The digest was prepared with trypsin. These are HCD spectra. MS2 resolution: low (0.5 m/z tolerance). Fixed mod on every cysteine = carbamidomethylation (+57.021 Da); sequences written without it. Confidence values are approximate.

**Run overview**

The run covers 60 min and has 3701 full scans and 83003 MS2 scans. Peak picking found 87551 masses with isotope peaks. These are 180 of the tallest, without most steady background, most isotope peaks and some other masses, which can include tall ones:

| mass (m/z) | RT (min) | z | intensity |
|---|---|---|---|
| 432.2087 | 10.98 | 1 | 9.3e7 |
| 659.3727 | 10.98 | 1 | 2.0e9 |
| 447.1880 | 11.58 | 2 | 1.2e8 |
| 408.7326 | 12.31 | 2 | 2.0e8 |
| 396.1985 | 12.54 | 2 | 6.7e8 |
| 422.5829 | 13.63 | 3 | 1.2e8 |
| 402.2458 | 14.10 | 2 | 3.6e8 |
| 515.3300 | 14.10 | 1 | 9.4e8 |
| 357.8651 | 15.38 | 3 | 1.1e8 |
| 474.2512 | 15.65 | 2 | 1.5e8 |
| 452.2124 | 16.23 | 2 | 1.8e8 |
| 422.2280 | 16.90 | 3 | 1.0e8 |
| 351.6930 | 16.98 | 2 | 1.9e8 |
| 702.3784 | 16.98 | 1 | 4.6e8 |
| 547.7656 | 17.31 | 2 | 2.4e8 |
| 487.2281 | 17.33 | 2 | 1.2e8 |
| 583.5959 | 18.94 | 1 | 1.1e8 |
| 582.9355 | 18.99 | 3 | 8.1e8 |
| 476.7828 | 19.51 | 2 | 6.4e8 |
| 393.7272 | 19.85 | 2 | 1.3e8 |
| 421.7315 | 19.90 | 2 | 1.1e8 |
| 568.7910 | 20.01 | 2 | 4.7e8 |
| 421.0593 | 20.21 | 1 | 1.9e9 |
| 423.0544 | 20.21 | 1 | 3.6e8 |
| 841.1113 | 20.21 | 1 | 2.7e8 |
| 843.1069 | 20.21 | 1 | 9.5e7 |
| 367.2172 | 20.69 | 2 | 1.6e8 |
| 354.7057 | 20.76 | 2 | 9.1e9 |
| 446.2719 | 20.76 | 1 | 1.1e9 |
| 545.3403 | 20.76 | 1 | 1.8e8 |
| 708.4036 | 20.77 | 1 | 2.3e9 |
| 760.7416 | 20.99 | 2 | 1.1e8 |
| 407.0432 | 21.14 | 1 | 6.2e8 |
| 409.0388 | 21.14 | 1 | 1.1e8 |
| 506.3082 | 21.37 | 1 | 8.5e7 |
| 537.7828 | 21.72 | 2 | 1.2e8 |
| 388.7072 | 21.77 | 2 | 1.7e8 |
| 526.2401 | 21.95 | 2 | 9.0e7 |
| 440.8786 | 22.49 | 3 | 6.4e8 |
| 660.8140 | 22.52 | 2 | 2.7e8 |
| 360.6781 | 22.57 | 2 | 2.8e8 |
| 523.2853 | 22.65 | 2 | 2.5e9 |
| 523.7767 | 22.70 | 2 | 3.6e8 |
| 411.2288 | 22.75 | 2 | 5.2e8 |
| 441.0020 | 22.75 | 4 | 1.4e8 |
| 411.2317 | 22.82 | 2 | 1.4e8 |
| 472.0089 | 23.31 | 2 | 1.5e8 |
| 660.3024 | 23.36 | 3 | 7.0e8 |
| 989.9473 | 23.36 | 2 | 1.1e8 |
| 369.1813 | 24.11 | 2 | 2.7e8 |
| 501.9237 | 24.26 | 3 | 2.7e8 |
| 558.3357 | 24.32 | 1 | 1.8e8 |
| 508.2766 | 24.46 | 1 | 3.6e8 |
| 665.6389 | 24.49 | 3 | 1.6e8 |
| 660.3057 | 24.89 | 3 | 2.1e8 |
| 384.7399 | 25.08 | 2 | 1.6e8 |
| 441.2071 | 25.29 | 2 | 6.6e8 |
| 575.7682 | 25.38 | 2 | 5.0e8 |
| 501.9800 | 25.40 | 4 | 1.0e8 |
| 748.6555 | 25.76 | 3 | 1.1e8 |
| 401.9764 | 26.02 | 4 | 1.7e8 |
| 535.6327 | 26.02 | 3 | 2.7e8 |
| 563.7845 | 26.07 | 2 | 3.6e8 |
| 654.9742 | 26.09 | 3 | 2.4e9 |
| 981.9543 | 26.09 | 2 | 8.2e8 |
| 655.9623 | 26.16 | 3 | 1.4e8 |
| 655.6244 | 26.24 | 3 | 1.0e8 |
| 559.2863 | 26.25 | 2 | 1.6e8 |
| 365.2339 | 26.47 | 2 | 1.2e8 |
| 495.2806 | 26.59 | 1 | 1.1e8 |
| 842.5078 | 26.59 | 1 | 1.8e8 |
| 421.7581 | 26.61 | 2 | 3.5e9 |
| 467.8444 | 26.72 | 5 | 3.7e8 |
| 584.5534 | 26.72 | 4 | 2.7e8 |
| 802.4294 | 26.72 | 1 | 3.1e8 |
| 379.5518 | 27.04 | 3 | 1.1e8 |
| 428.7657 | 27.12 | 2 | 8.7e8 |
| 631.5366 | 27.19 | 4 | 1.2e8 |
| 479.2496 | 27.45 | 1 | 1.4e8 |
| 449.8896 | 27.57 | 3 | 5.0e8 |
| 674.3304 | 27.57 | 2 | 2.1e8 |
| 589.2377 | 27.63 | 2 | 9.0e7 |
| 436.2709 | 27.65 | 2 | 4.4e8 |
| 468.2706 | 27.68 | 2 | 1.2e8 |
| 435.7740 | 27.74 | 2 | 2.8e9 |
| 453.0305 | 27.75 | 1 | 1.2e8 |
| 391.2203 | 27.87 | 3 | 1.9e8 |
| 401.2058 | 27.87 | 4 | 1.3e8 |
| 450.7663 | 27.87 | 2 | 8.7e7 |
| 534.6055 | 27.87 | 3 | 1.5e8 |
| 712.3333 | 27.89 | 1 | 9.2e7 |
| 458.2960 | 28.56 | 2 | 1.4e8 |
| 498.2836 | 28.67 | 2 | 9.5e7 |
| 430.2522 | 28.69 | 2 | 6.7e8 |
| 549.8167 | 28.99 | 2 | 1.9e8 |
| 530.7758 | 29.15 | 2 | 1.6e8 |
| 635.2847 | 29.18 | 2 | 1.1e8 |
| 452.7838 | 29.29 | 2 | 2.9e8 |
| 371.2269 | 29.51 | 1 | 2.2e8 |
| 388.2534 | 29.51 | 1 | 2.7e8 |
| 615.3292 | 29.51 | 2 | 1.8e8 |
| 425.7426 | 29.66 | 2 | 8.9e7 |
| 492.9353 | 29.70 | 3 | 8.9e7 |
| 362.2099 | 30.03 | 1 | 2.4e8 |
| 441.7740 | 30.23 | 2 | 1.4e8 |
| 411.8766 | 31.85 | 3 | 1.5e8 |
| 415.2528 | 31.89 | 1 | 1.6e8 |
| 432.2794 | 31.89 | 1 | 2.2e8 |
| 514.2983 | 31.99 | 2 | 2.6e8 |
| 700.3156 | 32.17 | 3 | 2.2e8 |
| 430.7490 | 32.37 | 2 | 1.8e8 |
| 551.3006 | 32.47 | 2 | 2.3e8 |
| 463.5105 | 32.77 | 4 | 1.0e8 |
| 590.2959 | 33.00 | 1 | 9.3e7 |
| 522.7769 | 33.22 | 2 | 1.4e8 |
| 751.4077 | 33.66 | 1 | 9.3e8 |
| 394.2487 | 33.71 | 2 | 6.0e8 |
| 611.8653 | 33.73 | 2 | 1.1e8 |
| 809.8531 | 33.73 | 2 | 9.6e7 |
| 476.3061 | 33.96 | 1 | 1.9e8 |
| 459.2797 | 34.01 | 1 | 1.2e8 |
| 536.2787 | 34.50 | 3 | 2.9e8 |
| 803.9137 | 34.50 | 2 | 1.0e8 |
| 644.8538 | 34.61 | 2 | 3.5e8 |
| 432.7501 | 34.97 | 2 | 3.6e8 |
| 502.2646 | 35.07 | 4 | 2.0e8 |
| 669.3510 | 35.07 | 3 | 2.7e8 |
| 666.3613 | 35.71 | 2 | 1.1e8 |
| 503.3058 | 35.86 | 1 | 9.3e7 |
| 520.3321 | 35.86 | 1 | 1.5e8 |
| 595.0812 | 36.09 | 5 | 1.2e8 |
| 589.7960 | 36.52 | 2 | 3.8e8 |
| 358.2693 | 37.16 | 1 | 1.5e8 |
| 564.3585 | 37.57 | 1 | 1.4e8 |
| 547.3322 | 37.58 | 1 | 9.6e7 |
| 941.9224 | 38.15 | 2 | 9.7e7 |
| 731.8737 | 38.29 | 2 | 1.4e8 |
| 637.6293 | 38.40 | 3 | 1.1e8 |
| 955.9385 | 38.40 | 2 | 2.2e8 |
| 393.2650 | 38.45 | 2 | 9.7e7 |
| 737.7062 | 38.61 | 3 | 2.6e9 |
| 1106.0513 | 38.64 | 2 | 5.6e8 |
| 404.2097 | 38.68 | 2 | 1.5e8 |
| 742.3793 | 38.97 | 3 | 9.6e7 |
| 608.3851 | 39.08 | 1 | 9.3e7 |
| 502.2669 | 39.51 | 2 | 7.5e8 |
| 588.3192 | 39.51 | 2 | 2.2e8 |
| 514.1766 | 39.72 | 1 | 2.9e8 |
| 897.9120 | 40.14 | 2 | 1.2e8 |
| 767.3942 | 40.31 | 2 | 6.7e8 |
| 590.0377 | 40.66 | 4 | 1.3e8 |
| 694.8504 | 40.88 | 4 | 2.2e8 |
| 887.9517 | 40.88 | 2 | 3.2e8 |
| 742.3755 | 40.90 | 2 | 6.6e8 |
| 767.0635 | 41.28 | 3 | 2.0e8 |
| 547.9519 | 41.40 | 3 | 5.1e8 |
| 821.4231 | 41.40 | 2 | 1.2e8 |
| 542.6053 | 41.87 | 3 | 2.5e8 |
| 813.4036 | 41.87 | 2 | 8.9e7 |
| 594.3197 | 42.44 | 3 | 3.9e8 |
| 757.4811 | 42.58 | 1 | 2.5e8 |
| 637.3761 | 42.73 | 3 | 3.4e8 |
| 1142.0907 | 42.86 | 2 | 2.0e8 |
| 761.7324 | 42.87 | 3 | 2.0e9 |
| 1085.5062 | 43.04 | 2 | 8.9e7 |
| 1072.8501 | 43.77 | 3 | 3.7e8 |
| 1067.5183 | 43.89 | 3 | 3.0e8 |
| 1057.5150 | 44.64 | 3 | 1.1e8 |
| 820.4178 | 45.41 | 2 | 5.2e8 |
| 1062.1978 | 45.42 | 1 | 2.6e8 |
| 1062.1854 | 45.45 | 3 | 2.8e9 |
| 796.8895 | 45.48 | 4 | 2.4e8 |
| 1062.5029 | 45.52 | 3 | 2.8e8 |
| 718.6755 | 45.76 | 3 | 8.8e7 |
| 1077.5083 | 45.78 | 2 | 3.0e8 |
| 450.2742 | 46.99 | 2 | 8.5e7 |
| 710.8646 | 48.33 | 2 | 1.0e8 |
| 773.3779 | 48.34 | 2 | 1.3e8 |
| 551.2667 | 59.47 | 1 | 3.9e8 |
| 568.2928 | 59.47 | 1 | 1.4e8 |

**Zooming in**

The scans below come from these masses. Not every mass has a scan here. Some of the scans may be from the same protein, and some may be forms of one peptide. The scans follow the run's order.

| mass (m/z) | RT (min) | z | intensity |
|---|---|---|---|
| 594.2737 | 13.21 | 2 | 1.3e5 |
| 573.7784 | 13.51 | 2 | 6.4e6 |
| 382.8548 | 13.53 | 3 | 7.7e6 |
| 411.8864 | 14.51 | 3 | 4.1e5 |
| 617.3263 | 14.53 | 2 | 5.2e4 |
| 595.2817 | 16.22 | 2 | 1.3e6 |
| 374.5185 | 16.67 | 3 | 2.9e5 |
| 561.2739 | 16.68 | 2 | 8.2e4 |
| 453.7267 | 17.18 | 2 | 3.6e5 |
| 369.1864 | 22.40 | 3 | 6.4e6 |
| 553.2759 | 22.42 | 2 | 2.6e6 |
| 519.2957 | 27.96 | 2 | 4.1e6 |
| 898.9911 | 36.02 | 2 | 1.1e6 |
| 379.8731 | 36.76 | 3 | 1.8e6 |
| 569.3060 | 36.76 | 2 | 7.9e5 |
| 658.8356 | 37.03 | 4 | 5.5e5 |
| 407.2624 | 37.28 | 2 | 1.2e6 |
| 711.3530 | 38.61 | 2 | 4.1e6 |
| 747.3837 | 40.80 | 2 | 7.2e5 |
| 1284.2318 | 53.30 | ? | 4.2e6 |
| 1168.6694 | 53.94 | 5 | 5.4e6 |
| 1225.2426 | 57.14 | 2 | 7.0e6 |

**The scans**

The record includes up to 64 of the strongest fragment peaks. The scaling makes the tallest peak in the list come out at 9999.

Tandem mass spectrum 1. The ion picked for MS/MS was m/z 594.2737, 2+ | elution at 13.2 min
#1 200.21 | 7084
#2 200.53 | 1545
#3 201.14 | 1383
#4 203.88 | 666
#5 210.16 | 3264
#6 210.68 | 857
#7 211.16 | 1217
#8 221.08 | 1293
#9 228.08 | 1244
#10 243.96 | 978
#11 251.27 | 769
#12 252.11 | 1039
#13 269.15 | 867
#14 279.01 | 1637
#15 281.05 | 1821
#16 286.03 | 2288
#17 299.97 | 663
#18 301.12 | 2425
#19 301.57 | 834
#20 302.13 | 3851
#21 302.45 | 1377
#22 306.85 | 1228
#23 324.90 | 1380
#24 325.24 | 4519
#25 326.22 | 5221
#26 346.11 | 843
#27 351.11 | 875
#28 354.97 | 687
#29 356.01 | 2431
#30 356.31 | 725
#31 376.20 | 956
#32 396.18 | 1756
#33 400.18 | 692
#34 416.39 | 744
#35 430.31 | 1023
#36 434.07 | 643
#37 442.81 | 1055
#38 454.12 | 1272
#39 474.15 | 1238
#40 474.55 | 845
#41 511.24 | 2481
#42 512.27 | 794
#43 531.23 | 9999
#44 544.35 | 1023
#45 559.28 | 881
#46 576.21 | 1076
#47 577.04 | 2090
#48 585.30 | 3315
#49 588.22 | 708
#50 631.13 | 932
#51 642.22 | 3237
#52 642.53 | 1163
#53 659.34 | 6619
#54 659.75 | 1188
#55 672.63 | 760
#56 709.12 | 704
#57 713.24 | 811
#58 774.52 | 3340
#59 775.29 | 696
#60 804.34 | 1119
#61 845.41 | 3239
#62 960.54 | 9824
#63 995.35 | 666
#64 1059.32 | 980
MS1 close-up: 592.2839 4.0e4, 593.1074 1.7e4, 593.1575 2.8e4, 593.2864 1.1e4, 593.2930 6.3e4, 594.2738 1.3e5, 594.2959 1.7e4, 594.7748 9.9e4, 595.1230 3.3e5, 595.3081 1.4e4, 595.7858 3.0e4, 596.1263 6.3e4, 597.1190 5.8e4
Candidate peptides:
1. QVDAN[+0.9840]QGGNQR (prob. 99%)
What each peak is: 474.15 y4+ | 531.23 y5+ | 659.34 y6+ | 774.52 y7+ | 845.41 y8+ | 960.54 y9+ | 1059.32 y10+ | 228.08 b2+ | 400.18 y3-NH3+ | 210.16 b2-H2O+ | 325.24 b3-H2O+ | 326.22 b3-NH3+ | 396.18 b4-H2O+ | 511.24 b5-H2O+ | 995.35 b10-H2O+ | 200.21 a2+ | 585.30 precursor-H2O++

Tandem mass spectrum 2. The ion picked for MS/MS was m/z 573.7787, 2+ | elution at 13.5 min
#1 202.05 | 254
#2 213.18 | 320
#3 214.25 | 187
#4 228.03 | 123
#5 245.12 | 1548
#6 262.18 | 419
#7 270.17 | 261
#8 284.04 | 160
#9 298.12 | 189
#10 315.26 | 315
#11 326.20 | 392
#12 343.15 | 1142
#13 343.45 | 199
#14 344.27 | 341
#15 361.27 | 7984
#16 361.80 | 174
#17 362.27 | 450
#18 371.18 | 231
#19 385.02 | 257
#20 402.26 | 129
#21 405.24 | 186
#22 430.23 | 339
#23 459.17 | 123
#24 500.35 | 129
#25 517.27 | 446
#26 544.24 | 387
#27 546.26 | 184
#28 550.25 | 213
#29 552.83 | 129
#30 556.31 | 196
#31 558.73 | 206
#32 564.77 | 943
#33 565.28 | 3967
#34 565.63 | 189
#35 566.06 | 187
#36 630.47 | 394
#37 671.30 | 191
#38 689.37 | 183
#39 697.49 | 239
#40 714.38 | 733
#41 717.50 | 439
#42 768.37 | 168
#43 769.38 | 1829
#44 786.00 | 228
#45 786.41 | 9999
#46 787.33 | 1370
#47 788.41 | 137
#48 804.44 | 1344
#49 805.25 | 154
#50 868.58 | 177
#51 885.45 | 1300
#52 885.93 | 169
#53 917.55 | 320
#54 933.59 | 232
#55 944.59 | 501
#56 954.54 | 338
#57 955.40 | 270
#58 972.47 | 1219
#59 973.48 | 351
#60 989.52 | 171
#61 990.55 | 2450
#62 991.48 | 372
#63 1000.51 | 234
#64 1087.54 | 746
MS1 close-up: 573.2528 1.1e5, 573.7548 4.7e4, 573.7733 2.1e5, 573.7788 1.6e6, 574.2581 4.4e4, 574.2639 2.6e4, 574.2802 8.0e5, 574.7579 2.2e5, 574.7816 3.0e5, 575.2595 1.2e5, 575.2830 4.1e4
Candidate peptides:
1. RGESSGPDVSR (prob. 99%)
What each peak is: 262.18 y2+ | 361.27 y3+ | 630.47 y6+ | 717.50 y7+ | 804.44 y8+ | 933.59 y9+ | 990.55 y10+ | 343.15 b3+ | 430.23 b4+ | 517.27 b5+ | 786.41 b8+ | 885.45 b9+ | 972.47 b10+ | 245.12 y2-NH3+ | 326.20 b3-NH3+ | 769.38 b8-NH3+ | 954.54 b10-H2O+ | 315.26 a3+ | 944.59 a10+ | 564.77 precursor-H2O++ | 787.33 b8+ 13C | 805.25 y8+ 13C | 991.48 y10+ 13C

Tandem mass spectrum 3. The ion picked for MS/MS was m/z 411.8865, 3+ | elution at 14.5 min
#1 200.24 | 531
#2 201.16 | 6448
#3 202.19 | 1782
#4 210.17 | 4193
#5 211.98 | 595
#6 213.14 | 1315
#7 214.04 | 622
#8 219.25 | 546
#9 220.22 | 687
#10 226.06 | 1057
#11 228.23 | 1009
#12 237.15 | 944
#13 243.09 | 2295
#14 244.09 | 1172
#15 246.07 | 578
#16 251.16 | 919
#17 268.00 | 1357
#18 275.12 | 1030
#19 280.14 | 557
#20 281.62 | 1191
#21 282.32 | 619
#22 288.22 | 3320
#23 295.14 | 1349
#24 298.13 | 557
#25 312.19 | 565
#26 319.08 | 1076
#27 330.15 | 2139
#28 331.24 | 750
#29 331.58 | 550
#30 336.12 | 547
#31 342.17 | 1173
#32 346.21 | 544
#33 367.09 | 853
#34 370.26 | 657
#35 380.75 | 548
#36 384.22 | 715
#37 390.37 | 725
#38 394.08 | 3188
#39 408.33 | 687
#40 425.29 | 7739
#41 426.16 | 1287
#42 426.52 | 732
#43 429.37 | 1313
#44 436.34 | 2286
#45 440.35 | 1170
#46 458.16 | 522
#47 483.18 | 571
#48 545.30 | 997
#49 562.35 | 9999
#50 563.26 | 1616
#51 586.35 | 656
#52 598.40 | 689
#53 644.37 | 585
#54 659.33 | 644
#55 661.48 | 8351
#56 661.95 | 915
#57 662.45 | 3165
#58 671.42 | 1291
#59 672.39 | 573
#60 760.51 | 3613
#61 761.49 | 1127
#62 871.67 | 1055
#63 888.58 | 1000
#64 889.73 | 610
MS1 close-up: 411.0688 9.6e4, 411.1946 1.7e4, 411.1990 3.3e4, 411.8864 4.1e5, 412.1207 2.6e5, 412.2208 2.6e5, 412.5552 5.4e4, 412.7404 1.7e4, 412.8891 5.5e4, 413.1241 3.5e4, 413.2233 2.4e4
Candidate peptides:
1. GSSNQVVHHLR (prob. 99%)
What each peak is: 288.22 y2+ | 425.29 y3+ | 213.14 y3++ | 562.35 y4+ | 661.48 y5+ | 760.51 y6+ | 380.75 y6++ | 888.58 y7+ | 346.21 b4+ | 408.33 y3-NH3+ | 545.30 y9++ or y4-NH3+ | 426.16 y3+ 13C | 563.26 y4+ 13C | 761.49 y6+ 13C | 889.73 y7+ 13C

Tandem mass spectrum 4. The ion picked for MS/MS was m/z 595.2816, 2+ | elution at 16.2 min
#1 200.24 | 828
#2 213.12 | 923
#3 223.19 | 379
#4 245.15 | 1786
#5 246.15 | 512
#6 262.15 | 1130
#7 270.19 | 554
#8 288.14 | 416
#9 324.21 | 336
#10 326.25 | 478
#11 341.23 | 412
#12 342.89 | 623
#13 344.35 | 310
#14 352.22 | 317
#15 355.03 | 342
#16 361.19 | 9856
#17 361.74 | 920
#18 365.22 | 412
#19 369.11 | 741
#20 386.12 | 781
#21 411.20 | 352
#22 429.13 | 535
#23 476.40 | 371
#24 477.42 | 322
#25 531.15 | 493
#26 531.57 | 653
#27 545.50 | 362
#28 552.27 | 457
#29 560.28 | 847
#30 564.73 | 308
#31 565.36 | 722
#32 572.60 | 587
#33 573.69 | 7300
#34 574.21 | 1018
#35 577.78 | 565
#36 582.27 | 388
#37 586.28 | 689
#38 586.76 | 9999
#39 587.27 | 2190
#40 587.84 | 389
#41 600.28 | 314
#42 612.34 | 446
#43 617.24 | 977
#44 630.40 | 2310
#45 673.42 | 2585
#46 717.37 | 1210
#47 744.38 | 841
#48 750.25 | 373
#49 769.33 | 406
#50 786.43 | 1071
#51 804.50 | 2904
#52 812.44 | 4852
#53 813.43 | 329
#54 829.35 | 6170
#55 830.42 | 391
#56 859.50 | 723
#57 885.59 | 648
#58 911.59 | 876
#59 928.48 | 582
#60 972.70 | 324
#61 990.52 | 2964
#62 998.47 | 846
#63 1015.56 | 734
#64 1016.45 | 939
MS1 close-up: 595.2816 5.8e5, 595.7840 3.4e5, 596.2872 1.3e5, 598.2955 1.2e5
Compared with scan 2, this peptide measures about 43.01 Da heavier. The peaks in common include scan 2's y2+, y3+, y6+, y7+, y8+ and y10+. Moved by the same mass: that scan's b3+ to 386.12, b5+ to 560.28, b8+ to 829.35, b9+ to 928.48, b10+ to 1015.56.
Candidate peptides:
1. [+43.0058]-RGESSGPDVSR (prob. 85%)
2. something unlisted (prob. 15%)
What each peak is: 262.15 y2+ | 361.19 y3+ | 476.40 y4+ | 573.69 y5+ | 630.40 y6+ | 717.37 y7+ | 804.50 y8+ | 990.52 y10+ | 200.24 b1+ | 386.12 b3+ | 560.28 b5+ | 617.24 b6+ | 829.35 b8+ | 928.48 b9+ | 1015.56 b10+ | 245.15 y2-NH3+ | 612.34 y6-H2O+ | 786.43 y8-H2O+ | 369.11 b3-NH3+ | 600.28 b6-NH3+ | 998.47 b10-NH3+ | 586.76 precursor-H2O++ | 587.27 precursor-NH3++ | 830.42 b8+ 13C

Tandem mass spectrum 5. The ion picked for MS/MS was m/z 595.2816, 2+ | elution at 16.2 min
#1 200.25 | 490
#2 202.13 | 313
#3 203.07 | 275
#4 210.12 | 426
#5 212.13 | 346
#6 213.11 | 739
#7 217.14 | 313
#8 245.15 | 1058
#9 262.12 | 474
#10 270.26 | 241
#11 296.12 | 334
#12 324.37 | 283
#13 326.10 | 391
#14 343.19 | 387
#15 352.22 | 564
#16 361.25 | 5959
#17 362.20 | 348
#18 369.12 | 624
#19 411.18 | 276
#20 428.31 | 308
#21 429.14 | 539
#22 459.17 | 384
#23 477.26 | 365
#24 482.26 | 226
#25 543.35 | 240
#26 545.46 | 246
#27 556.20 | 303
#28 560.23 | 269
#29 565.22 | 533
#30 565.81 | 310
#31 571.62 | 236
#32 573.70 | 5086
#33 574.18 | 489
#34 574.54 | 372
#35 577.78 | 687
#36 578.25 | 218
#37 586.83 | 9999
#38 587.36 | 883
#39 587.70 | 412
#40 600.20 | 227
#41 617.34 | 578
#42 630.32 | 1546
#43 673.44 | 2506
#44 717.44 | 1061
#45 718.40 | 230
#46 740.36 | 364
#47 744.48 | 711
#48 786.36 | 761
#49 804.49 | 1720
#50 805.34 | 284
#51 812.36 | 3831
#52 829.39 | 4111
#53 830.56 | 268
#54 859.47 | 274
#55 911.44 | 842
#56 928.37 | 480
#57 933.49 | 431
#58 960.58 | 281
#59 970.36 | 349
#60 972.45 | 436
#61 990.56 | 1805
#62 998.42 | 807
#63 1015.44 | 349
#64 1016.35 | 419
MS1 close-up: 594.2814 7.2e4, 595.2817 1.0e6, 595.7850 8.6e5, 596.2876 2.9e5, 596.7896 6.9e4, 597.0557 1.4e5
The same precursor as scan 4 and at about the same time. Shared peaks include that scan's b6+, b8+, b10+, y3+, y6+, y7+, y8+ and y10+.
Candidate peptides:
1. [+43.0058]-RGESSGPDVSR (prob. 85%)
2. something unlisted (prob. 15%)
What each peak is: 361.25 y3+ | 630.32 y6+ | 717.44 y7+ | 804.49 y8+ | 933.49 y9+ | 990.56 y10+ | 200.25 b1+ | 560.23 b5+ | 617.34 b6+ | 829.39 b8+ | 1015.44 b10+ | 245.15 y2-NH3+ | 786.36 y8-H2O+ | 972.45 y10-H2O+ | 543.35 b5-NH3+ | 812.36 b8-NH3+ | 911.44 b9-NH3+ | 998.42 b10-NH3+ | 362.20 y3+ 13C | 718.40 y7+ 13C | 805.34 y8+ 13C | 830.56 b8+ 13C

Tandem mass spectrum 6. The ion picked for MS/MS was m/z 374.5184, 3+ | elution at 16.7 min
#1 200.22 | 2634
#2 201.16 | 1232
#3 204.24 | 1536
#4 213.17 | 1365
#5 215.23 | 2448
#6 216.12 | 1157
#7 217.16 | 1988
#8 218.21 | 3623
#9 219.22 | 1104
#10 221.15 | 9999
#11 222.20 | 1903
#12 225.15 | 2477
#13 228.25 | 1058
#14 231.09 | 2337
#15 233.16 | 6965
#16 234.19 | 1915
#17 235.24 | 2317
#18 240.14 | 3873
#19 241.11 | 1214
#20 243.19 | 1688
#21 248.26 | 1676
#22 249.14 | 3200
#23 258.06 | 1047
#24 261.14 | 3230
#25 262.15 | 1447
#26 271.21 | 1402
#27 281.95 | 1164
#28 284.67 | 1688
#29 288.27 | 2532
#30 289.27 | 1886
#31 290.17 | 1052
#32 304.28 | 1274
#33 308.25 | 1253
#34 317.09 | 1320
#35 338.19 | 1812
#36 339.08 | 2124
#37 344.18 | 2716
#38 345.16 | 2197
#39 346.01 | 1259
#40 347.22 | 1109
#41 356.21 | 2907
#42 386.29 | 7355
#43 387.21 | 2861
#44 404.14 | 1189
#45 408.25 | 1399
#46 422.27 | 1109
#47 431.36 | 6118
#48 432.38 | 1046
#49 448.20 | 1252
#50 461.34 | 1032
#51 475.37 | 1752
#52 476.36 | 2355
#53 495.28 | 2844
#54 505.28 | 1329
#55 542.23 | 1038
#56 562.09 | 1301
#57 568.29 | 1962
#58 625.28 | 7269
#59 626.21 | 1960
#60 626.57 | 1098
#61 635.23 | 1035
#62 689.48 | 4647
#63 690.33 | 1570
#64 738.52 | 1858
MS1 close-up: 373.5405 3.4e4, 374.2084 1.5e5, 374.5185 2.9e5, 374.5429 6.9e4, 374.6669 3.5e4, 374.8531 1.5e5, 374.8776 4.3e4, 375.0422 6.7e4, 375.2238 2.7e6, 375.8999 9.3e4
Candidate peptides:
1. ATFIGHSM[+15.9949]GGK (prob. 90%)
What each peak is: 204.24 y2+ | 261.14 y3+ | 408.25 y4+ | 495.28 y5+ | 248.26 y5++ | 689.48 y7+ | 475.37 y9++ | 431.36 b8++ | 690.33 y7+ 13C

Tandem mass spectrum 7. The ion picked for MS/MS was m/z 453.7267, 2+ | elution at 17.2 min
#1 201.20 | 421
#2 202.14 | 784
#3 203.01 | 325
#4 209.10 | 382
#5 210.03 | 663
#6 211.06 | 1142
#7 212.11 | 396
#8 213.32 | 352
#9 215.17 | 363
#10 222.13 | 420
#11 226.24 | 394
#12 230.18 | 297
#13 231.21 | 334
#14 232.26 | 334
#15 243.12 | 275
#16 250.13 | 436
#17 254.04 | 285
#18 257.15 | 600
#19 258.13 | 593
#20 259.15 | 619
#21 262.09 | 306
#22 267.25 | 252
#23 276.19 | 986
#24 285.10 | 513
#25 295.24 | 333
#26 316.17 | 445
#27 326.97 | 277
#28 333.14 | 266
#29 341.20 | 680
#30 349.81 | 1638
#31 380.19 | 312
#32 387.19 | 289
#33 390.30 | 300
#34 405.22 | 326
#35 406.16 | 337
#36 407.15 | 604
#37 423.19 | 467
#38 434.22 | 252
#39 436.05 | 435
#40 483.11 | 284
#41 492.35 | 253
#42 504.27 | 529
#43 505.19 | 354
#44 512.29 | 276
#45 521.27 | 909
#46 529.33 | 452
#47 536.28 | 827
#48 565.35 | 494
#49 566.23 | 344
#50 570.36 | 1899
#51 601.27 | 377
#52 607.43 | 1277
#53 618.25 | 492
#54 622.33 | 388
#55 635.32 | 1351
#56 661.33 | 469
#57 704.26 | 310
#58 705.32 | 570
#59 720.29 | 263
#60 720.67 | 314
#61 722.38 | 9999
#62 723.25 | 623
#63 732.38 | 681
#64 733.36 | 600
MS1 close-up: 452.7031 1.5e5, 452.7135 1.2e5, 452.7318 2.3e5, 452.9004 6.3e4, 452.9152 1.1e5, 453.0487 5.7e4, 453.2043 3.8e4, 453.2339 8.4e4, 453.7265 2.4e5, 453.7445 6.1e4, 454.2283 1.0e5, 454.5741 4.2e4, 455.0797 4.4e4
Candidate peptides:
1. ALSNNMTR (prob. 98%)
What each peak is: 276.19 y2+ | 407.15 y3+ | 521.27 y4+ | 635.32 y5+ | 722.38 y6+ | 732.38 b7+ | 259.15 y2-NH3+ | 504.27 y4-NH3+ | 618.25 y5-NH3+ | 705.32 y6-NH3+ | 723.25 y6+ 13C

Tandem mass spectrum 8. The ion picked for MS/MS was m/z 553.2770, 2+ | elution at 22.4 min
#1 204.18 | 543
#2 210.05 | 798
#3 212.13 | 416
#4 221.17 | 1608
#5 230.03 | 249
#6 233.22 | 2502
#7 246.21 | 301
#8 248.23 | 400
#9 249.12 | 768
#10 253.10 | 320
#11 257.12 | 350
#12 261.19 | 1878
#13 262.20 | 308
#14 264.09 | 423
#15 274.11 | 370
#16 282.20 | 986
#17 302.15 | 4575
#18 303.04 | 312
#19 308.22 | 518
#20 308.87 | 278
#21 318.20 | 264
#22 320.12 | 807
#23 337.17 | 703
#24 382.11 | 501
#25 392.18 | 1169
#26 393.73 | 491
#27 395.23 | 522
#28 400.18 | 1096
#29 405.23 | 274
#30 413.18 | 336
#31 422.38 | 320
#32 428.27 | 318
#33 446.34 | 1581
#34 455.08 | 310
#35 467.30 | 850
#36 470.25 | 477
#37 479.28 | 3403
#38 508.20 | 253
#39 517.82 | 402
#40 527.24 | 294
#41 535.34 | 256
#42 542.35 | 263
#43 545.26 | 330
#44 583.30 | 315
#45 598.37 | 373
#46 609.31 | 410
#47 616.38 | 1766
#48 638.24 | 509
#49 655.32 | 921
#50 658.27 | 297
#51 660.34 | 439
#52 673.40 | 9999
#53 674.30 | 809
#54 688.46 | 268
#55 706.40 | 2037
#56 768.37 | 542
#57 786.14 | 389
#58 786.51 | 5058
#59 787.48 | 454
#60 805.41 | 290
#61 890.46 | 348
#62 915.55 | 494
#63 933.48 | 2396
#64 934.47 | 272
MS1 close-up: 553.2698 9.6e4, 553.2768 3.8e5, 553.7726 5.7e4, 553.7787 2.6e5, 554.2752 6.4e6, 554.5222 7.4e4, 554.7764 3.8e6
Compared with scan 6, the neutral mass is about 15.99 Da lighter. Shared peaks include scan 6's y2+ and y3+. Shifted by that mass, divided by the ion's charge: scan 6's y4+ to 392.18, y5+ to 479.28, y7+ to 673.40, y9++ to 467.30.
Candidate peptides:
1. ATFIGHSMGGK (prob. 99%)
What each peak is: 204.18 y2+ | 261.19 y3+ | 392.18 y4+ | 479.28 y5+ | 616.38 y6+ | 673.40 y7+ | 786.51 y8+ | 933.48 y9+ | 467.30 y9++ | 517.82 y10++ | 320.12 b3+ | 598.37 y6-H2O+ | 655.32 y7-H2O+ | 768.37 y8-H2O+ | 915.55 y9-H2O+ | 302.15 b3-H2O+ | 609.31 b6-H2O+ | 405.23 a4+ | 674.30 y7+ 13C | 787.48 y8+ 13C | 934.47 y9+ 13C

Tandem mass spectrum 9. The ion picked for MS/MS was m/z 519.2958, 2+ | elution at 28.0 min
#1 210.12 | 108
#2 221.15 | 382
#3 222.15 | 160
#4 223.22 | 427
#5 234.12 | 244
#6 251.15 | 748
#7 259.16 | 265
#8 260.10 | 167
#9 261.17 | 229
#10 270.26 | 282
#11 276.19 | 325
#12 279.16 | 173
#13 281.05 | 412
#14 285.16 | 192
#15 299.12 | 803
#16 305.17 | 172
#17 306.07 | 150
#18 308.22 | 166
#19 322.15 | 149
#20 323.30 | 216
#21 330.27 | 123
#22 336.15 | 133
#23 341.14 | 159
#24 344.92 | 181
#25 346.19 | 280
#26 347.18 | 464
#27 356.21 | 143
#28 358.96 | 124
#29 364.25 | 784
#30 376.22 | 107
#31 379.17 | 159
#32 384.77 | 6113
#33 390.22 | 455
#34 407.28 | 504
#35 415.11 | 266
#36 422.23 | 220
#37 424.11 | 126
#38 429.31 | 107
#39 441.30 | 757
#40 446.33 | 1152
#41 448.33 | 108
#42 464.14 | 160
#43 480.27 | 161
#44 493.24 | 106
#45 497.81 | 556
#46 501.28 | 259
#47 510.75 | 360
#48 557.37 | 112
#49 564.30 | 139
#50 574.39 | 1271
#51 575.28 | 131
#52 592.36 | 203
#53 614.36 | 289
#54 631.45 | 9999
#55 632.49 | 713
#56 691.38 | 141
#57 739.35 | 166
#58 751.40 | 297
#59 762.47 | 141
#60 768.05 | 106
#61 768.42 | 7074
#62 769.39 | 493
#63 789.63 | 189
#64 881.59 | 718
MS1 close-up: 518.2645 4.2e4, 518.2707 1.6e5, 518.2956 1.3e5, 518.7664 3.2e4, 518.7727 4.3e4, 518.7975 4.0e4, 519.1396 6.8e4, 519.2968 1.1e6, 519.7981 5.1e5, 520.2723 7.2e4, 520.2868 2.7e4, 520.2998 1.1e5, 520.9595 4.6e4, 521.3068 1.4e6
Candidate peptides:
1. [+43.0058]-LIHGQVATR (prob. 85%)
2. something unlisted (prob. 15%)
What each peak is: 276.19 y2+ | 347.18 y3+ | 446.33 y4+ | 574.39 y5+ | 631.45 y6+ | 768.42 y7+ | 384.77 y7++ | 881.59 y8+ | 441.30 y8++ | 270.26 b2+ | 407.28 b3+ | 592.36 b5+ | 259.16 y2-NH3+ | 614.36 y6-NH3+ | 751.40 y7-NH3+ | 632.49 y6+ 13C | 769.39 y7+ 13C

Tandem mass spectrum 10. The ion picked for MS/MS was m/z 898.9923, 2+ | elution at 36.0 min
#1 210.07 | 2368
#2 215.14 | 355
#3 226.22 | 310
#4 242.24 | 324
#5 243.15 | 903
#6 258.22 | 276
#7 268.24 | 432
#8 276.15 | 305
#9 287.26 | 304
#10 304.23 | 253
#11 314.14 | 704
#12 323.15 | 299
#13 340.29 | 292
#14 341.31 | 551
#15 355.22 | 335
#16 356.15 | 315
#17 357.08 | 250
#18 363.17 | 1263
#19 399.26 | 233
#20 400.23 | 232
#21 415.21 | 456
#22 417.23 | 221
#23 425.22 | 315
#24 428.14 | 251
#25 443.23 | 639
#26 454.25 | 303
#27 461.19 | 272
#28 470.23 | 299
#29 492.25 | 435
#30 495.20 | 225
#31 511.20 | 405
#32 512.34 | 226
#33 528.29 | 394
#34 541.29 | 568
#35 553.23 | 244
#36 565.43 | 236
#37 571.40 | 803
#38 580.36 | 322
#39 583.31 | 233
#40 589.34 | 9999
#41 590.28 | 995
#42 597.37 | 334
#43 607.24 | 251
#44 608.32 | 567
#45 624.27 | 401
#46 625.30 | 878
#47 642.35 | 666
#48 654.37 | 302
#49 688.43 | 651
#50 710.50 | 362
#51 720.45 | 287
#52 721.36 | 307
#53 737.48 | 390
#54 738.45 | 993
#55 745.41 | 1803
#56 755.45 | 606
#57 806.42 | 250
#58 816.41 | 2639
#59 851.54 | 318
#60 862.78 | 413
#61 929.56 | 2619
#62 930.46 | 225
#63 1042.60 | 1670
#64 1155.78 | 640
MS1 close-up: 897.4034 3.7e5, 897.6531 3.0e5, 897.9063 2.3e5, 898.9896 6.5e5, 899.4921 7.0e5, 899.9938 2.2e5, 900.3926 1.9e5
Candidate peptides:
1. ITANQNLIIAGVPESQ[+0.9840]K (prob. 99%)
What each peak is: 276.15 y2+ | 363.17 y3+ | 492.25 y4+ | 589.34 y5+ | 688.43 y6+ | 745.41 y7+ | 816.41 y8+ | 929.56 y9+ | 1042.60 y10+ | 1155.78 y11+ | 215.14 b2+ | 528.29 b5+ | 642.35 b6+ | 755.45 b7+ | 571.40 y5-H2O+ | 268.24 b3-H2O+ | 511.20 b5-NH3+ | 624.27 b6-H2O+ | 625.30 b6-NH3+ | 737.48 b7-H2O+ | 738.45 b7-NH3+ | 851.54 b8-NH3+ | 590.28 y5+ 13C | 930.46 y9+ 13C

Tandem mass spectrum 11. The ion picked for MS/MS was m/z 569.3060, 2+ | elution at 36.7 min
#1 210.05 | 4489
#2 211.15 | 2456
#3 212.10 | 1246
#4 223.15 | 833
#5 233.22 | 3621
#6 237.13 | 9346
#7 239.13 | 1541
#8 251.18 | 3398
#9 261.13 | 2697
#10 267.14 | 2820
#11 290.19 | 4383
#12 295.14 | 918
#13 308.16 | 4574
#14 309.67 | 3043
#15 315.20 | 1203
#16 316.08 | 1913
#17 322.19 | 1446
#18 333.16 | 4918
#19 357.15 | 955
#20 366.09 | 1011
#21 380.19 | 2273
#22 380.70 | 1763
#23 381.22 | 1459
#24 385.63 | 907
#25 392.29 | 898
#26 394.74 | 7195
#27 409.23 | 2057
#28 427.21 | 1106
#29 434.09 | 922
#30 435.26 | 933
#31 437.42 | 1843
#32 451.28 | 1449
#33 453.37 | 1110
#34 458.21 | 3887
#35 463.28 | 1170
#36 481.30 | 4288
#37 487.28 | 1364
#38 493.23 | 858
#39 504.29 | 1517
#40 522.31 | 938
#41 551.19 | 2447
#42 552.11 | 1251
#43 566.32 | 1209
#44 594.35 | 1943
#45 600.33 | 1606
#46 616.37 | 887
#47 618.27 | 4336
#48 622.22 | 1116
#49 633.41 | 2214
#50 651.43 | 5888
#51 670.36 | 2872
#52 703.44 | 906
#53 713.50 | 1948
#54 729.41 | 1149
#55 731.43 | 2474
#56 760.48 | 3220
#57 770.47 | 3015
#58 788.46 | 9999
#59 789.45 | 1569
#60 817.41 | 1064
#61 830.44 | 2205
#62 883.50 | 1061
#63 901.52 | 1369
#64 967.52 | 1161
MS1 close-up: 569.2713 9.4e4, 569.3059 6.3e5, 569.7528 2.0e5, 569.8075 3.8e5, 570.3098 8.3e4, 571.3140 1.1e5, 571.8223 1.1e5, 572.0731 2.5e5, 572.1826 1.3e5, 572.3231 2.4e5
Candidate peptides:
1. GIHTLEHLFA (prob. 99%)
What each peak is: 237.13 y2+ | 487.28 y4+ | 616.37 y5+ | 729.41 y6+ | 830.44 y7+ | 967.52 y8+ | 308.16 b3+ | 409.23 b4+ | 522.31 b5+ | 651.43 b6+ | 788.46 b7+ | 394.74 b7++ | 901.52 b8+ | 290.19 b3-H2O+ | 504.29 b5-H2O+ | 633.41 b6-H2O+ | 883.50 b8-H2O+ | 789.45 b7+ 13C

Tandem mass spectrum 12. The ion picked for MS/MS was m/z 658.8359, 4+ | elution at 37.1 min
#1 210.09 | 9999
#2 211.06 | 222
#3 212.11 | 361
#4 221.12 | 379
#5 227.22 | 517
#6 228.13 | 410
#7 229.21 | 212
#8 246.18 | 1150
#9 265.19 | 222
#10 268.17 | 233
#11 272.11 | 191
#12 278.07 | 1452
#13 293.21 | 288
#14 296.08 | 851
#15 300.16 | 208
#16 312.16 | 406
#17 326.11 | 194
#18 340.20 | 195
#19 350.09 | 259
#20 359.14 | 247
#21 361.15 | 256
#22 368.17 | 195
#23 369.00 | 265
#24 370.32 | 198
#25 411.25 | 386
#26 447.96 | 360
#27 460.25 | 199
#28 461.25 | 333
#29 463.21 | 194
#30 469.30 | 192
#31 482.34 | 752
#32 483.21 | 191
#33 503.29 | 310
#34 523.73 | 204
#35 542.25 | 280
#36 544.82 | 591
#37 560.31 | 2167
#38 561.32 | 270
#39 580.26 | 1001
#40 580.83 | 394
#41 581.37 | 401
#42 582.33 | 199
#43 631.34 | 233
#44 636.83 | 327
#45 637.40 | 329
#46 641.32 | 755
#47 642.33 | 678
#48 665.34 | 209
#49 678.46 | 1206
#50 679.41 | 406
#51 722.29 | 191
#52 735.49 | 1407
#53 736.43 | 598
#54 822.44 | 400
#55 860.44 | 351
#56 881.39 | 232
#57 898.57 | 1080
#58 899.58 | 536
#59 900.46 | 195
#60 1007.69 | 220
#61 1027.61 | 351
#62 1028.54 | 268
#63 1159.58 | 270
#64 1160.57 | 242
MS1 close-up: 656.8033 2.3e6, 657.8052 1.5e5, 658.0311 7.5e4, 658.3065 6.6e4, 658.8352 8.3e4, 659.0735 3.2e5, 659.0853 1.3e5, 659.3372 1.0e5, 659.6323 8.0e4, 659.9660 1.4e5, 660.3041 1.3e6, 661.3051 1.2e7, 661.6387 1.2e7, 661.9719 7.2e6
Candidate peptides:
1. IAGHHSQ[+0.9840]QIDAILGYEYGPVAVHR (prob. 50%)
2. IAGHHSQQ[+0.9840]IDAILGYEYGPVAVHR (prob. 45%)
The site of the modification is ambiguous.
What each peak is for the first candidate: 312.16 y2+ | 411.25 y3+ | 482.34 y4+ | 678.46 y6+ | 735.49 y7+ | 898.57 y8+ | 1027.61 y9+ | 860.44 b8+ | 544.82 b10++ | 1159.58 b11+ | 580.26 b11++ | 636.83 b12++ | 483.21 y4+ 13C | 679.41 y6+ 13C | 736.43 y7+ 13C | 899.58 y8+ 13C | 1028.54 y9+ 13C | 1160.57 b11+ 13C

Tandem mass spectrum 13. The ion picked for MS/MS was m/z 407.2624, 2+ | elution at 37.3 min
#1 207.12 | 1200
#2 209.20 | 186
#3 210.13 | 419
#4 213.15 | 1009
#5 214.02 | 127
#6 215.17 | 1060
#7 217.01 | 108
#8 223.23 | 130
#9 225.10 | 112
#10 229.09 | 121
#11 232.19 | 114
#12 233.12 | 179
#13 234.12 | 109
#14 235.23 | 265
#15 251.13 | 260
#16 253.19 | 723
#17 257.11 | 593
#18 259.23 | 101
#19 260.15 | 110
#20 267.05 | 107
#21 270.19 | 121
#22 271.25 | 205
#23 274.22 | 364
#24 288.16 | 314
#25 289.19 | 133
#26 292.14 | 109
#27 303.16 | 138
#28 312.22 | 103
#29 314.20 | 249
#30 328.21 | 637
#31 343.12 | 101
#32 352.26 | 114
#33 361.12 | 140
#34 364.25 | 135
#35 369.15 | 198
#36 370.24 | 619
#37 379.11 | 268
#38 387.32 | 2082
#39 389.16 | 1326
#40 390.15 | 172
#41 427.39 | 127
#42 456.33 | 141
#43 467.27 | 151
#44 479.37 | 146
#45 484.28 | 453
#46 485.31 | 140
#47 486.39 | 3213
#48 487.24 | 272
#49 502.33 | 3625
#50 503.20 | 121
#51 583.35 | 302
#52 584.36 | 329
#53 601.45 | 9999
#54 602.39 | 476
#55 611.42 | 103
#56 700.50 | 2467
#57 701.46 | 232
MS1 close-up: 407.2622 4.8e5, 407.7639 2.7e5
Candidate peptides:
1. LVDVLRV (prob. 99%)
What each peak is: 274.22 y2+ | 387.32 y3+ | 486.39 y4+ | 601.45 y5+ | 700.50 y6+ | 213.15 b2+ | 328.21 b3+ | 257.11 y2-NH3+ | 370.24 y3-NH3+ | 583.35 y5-H2O+ | 584.36 y5-NH3+ | 487.24 y4+ 13C | 602.39 y5+ 13C | 701.46 y6+ 13C

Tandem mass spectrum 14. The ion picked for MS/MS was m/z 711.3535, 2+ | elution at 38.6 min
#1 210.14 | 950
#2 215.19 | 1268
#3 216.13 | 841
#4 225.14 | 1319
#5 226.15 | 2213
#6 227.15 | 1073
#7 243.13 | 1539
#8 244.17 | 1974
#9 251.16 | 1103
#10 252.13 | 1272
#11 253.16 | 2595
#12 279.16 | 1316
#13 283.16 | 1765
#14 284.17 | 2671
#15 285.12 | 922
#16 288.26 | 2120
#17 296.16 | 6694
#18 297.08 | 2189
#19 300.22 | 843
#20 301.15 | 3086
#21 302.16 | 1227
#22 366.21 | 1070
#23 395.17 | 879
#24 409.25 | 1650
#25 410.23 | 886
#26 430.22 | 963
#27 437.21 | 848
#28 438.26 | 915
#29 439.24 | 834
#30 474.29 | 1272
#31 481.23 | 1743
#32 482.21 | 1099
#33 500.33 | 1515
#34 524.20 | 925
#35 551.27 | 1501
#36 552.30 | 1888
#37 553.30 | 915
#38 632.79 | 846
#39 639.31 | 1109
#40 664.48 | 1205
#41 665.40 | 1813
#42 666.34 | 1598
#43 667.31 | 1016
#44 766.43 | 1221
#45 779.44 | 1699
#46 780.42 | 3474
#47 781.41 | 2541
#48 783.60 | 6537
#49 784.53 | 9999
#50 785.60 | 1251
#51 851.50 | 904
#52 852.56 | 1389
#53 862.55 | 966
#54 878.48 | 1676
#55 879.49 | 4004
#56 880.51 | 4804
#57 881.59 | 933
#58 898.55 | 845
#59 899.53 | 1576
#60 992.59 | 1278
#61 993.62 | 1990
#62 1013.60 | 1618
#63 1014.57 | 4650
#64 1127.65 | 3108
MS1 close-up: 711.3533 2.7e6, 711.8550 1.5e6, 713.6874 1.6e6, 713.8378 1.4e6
Candidate peptides:
1. [+43.0058]-DHLDDPVIGELR (prob. 80%)
2. something unlisted (prob. 20%)
What each peak is: 288.26 y2+ | 474.29 y4+ | 783.60 y7+ | 898.55 y8+ | 1013.60 y9+ | 296.16 b2+ | 409.25 b3+ | 524.20 b4+ | 639.31 b5+

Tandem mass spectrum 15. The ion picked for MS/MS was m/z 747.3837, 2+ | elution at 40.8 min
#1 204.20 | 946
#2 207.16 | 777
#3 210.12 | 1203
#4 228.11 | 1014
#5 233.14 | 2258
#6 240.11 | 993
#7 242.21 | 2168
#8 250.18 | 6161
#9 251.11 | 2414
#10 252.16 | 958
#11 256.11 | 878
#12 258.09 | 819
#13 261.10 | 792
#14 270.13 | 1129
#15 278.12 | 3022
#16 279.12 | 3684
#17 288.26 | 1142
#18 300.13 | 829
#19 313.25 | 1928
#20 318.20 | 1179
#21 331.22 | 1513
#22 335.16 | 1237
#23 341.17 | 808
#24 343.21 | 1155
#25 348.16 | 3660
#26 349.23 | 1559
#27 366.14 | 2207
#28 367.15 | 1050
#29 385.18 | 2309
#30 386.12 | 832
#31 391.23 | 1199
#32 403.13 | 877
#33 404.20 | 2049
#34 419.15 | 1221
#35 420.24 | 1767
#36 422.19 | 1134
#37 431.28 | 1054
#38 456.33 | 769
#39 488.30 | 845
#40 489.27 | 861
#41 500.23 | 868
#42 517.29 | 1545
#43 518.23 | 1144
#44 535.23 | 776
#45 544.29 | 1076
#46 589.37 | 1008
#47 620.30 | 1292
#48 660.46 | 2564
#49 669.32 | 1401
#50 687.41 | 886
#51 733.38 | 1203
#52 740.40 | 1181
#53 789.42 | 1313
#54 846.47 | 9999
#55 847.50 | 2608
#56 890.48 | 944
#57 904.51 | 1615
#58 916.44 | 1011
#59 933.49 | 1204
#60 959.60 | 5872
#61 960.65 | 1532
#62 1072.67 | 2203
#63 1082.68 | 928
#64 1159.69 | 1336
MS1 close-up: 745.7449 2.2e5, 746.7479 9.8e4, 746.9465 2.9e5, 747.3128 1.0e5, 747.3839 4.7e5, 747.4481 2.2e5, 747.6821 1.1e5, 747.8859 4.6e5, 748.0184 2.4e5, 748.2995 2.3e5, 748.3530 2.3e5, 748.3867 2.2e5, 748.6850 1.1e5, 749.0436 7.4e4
Candidate peptides:
1. NYGSLIGEATAERI (prob. 99%)
What each peak is: 288.26 y2+ | 488.30 y4+ | 589.37 y5+ | 660.46 y6+ | 789.42 y7+ | 846.47 y8+ | 959.60 y9+ | 1072.67 y10+ | 1159.69 y11+ | 278.12 b2+ | 335.16 b3+ | 422.19 b4+ | 535.23 b5+ | 261.10 b2-NH3+ | 318.20 b3-NH3+ | 404.20 b4-H2O+ | 517.29 b5-H2O+ | 687.41 b7-H2O+ | 250.18 a2+ | 620.30 a6+ | 847.50 y8+ 13C | 960.65 y9+ 13C

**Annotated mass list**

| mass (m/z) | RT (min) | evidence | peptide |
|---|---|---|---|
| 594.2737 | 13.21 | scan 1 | QVDAN[+0.9840]QGGNQR |
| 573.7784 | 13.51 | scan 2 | RGESSGPDVSR |
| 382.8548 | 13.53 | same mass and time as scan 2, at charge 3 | RGESSGPDVSR |
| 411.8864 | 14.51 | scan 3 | GSSNQVVHHLR |
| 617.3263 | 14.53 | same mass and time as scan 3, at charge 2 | GSSNQVVHHLR |
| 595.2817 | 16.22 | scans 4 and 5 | [+43.0058]-RGESSGPDVSR |
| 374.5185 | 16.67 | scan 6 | ATFIGHSM[+15.9949]GGK |
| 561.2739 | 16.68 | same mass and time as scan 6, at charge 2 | ATFIGHSM[+15.9949]GGK |
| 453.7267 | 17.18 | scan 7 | ALSNNMTR |
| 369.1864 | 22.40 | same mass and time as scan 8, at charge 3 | ATFIGHSMGGK |
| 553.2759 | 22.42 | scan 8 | ATFIGHSMGGK |
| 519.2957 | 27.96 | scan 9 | [+43.0058]-LIHGQVATR |
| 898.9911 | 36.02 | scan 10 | ITANQNLIIAGVPESQ[+0.9840]K |
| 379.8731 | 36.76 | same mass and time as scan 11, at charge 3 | GIHTLEHLFA |
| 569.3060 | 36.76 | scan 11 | GIHTLEHLFA |
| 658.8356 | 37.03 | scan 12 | IAGHHSQ[+0.9840]QIDAILGYEYGPVAVHR (site uncertain) |
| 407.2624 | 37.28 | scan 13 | LVDVLRV |
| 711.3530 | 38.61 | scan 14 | [+43.0058]-DHLDDPVIGELR (uncertain) |
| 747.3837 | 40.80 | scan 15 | NYGSLIGEATAERI |
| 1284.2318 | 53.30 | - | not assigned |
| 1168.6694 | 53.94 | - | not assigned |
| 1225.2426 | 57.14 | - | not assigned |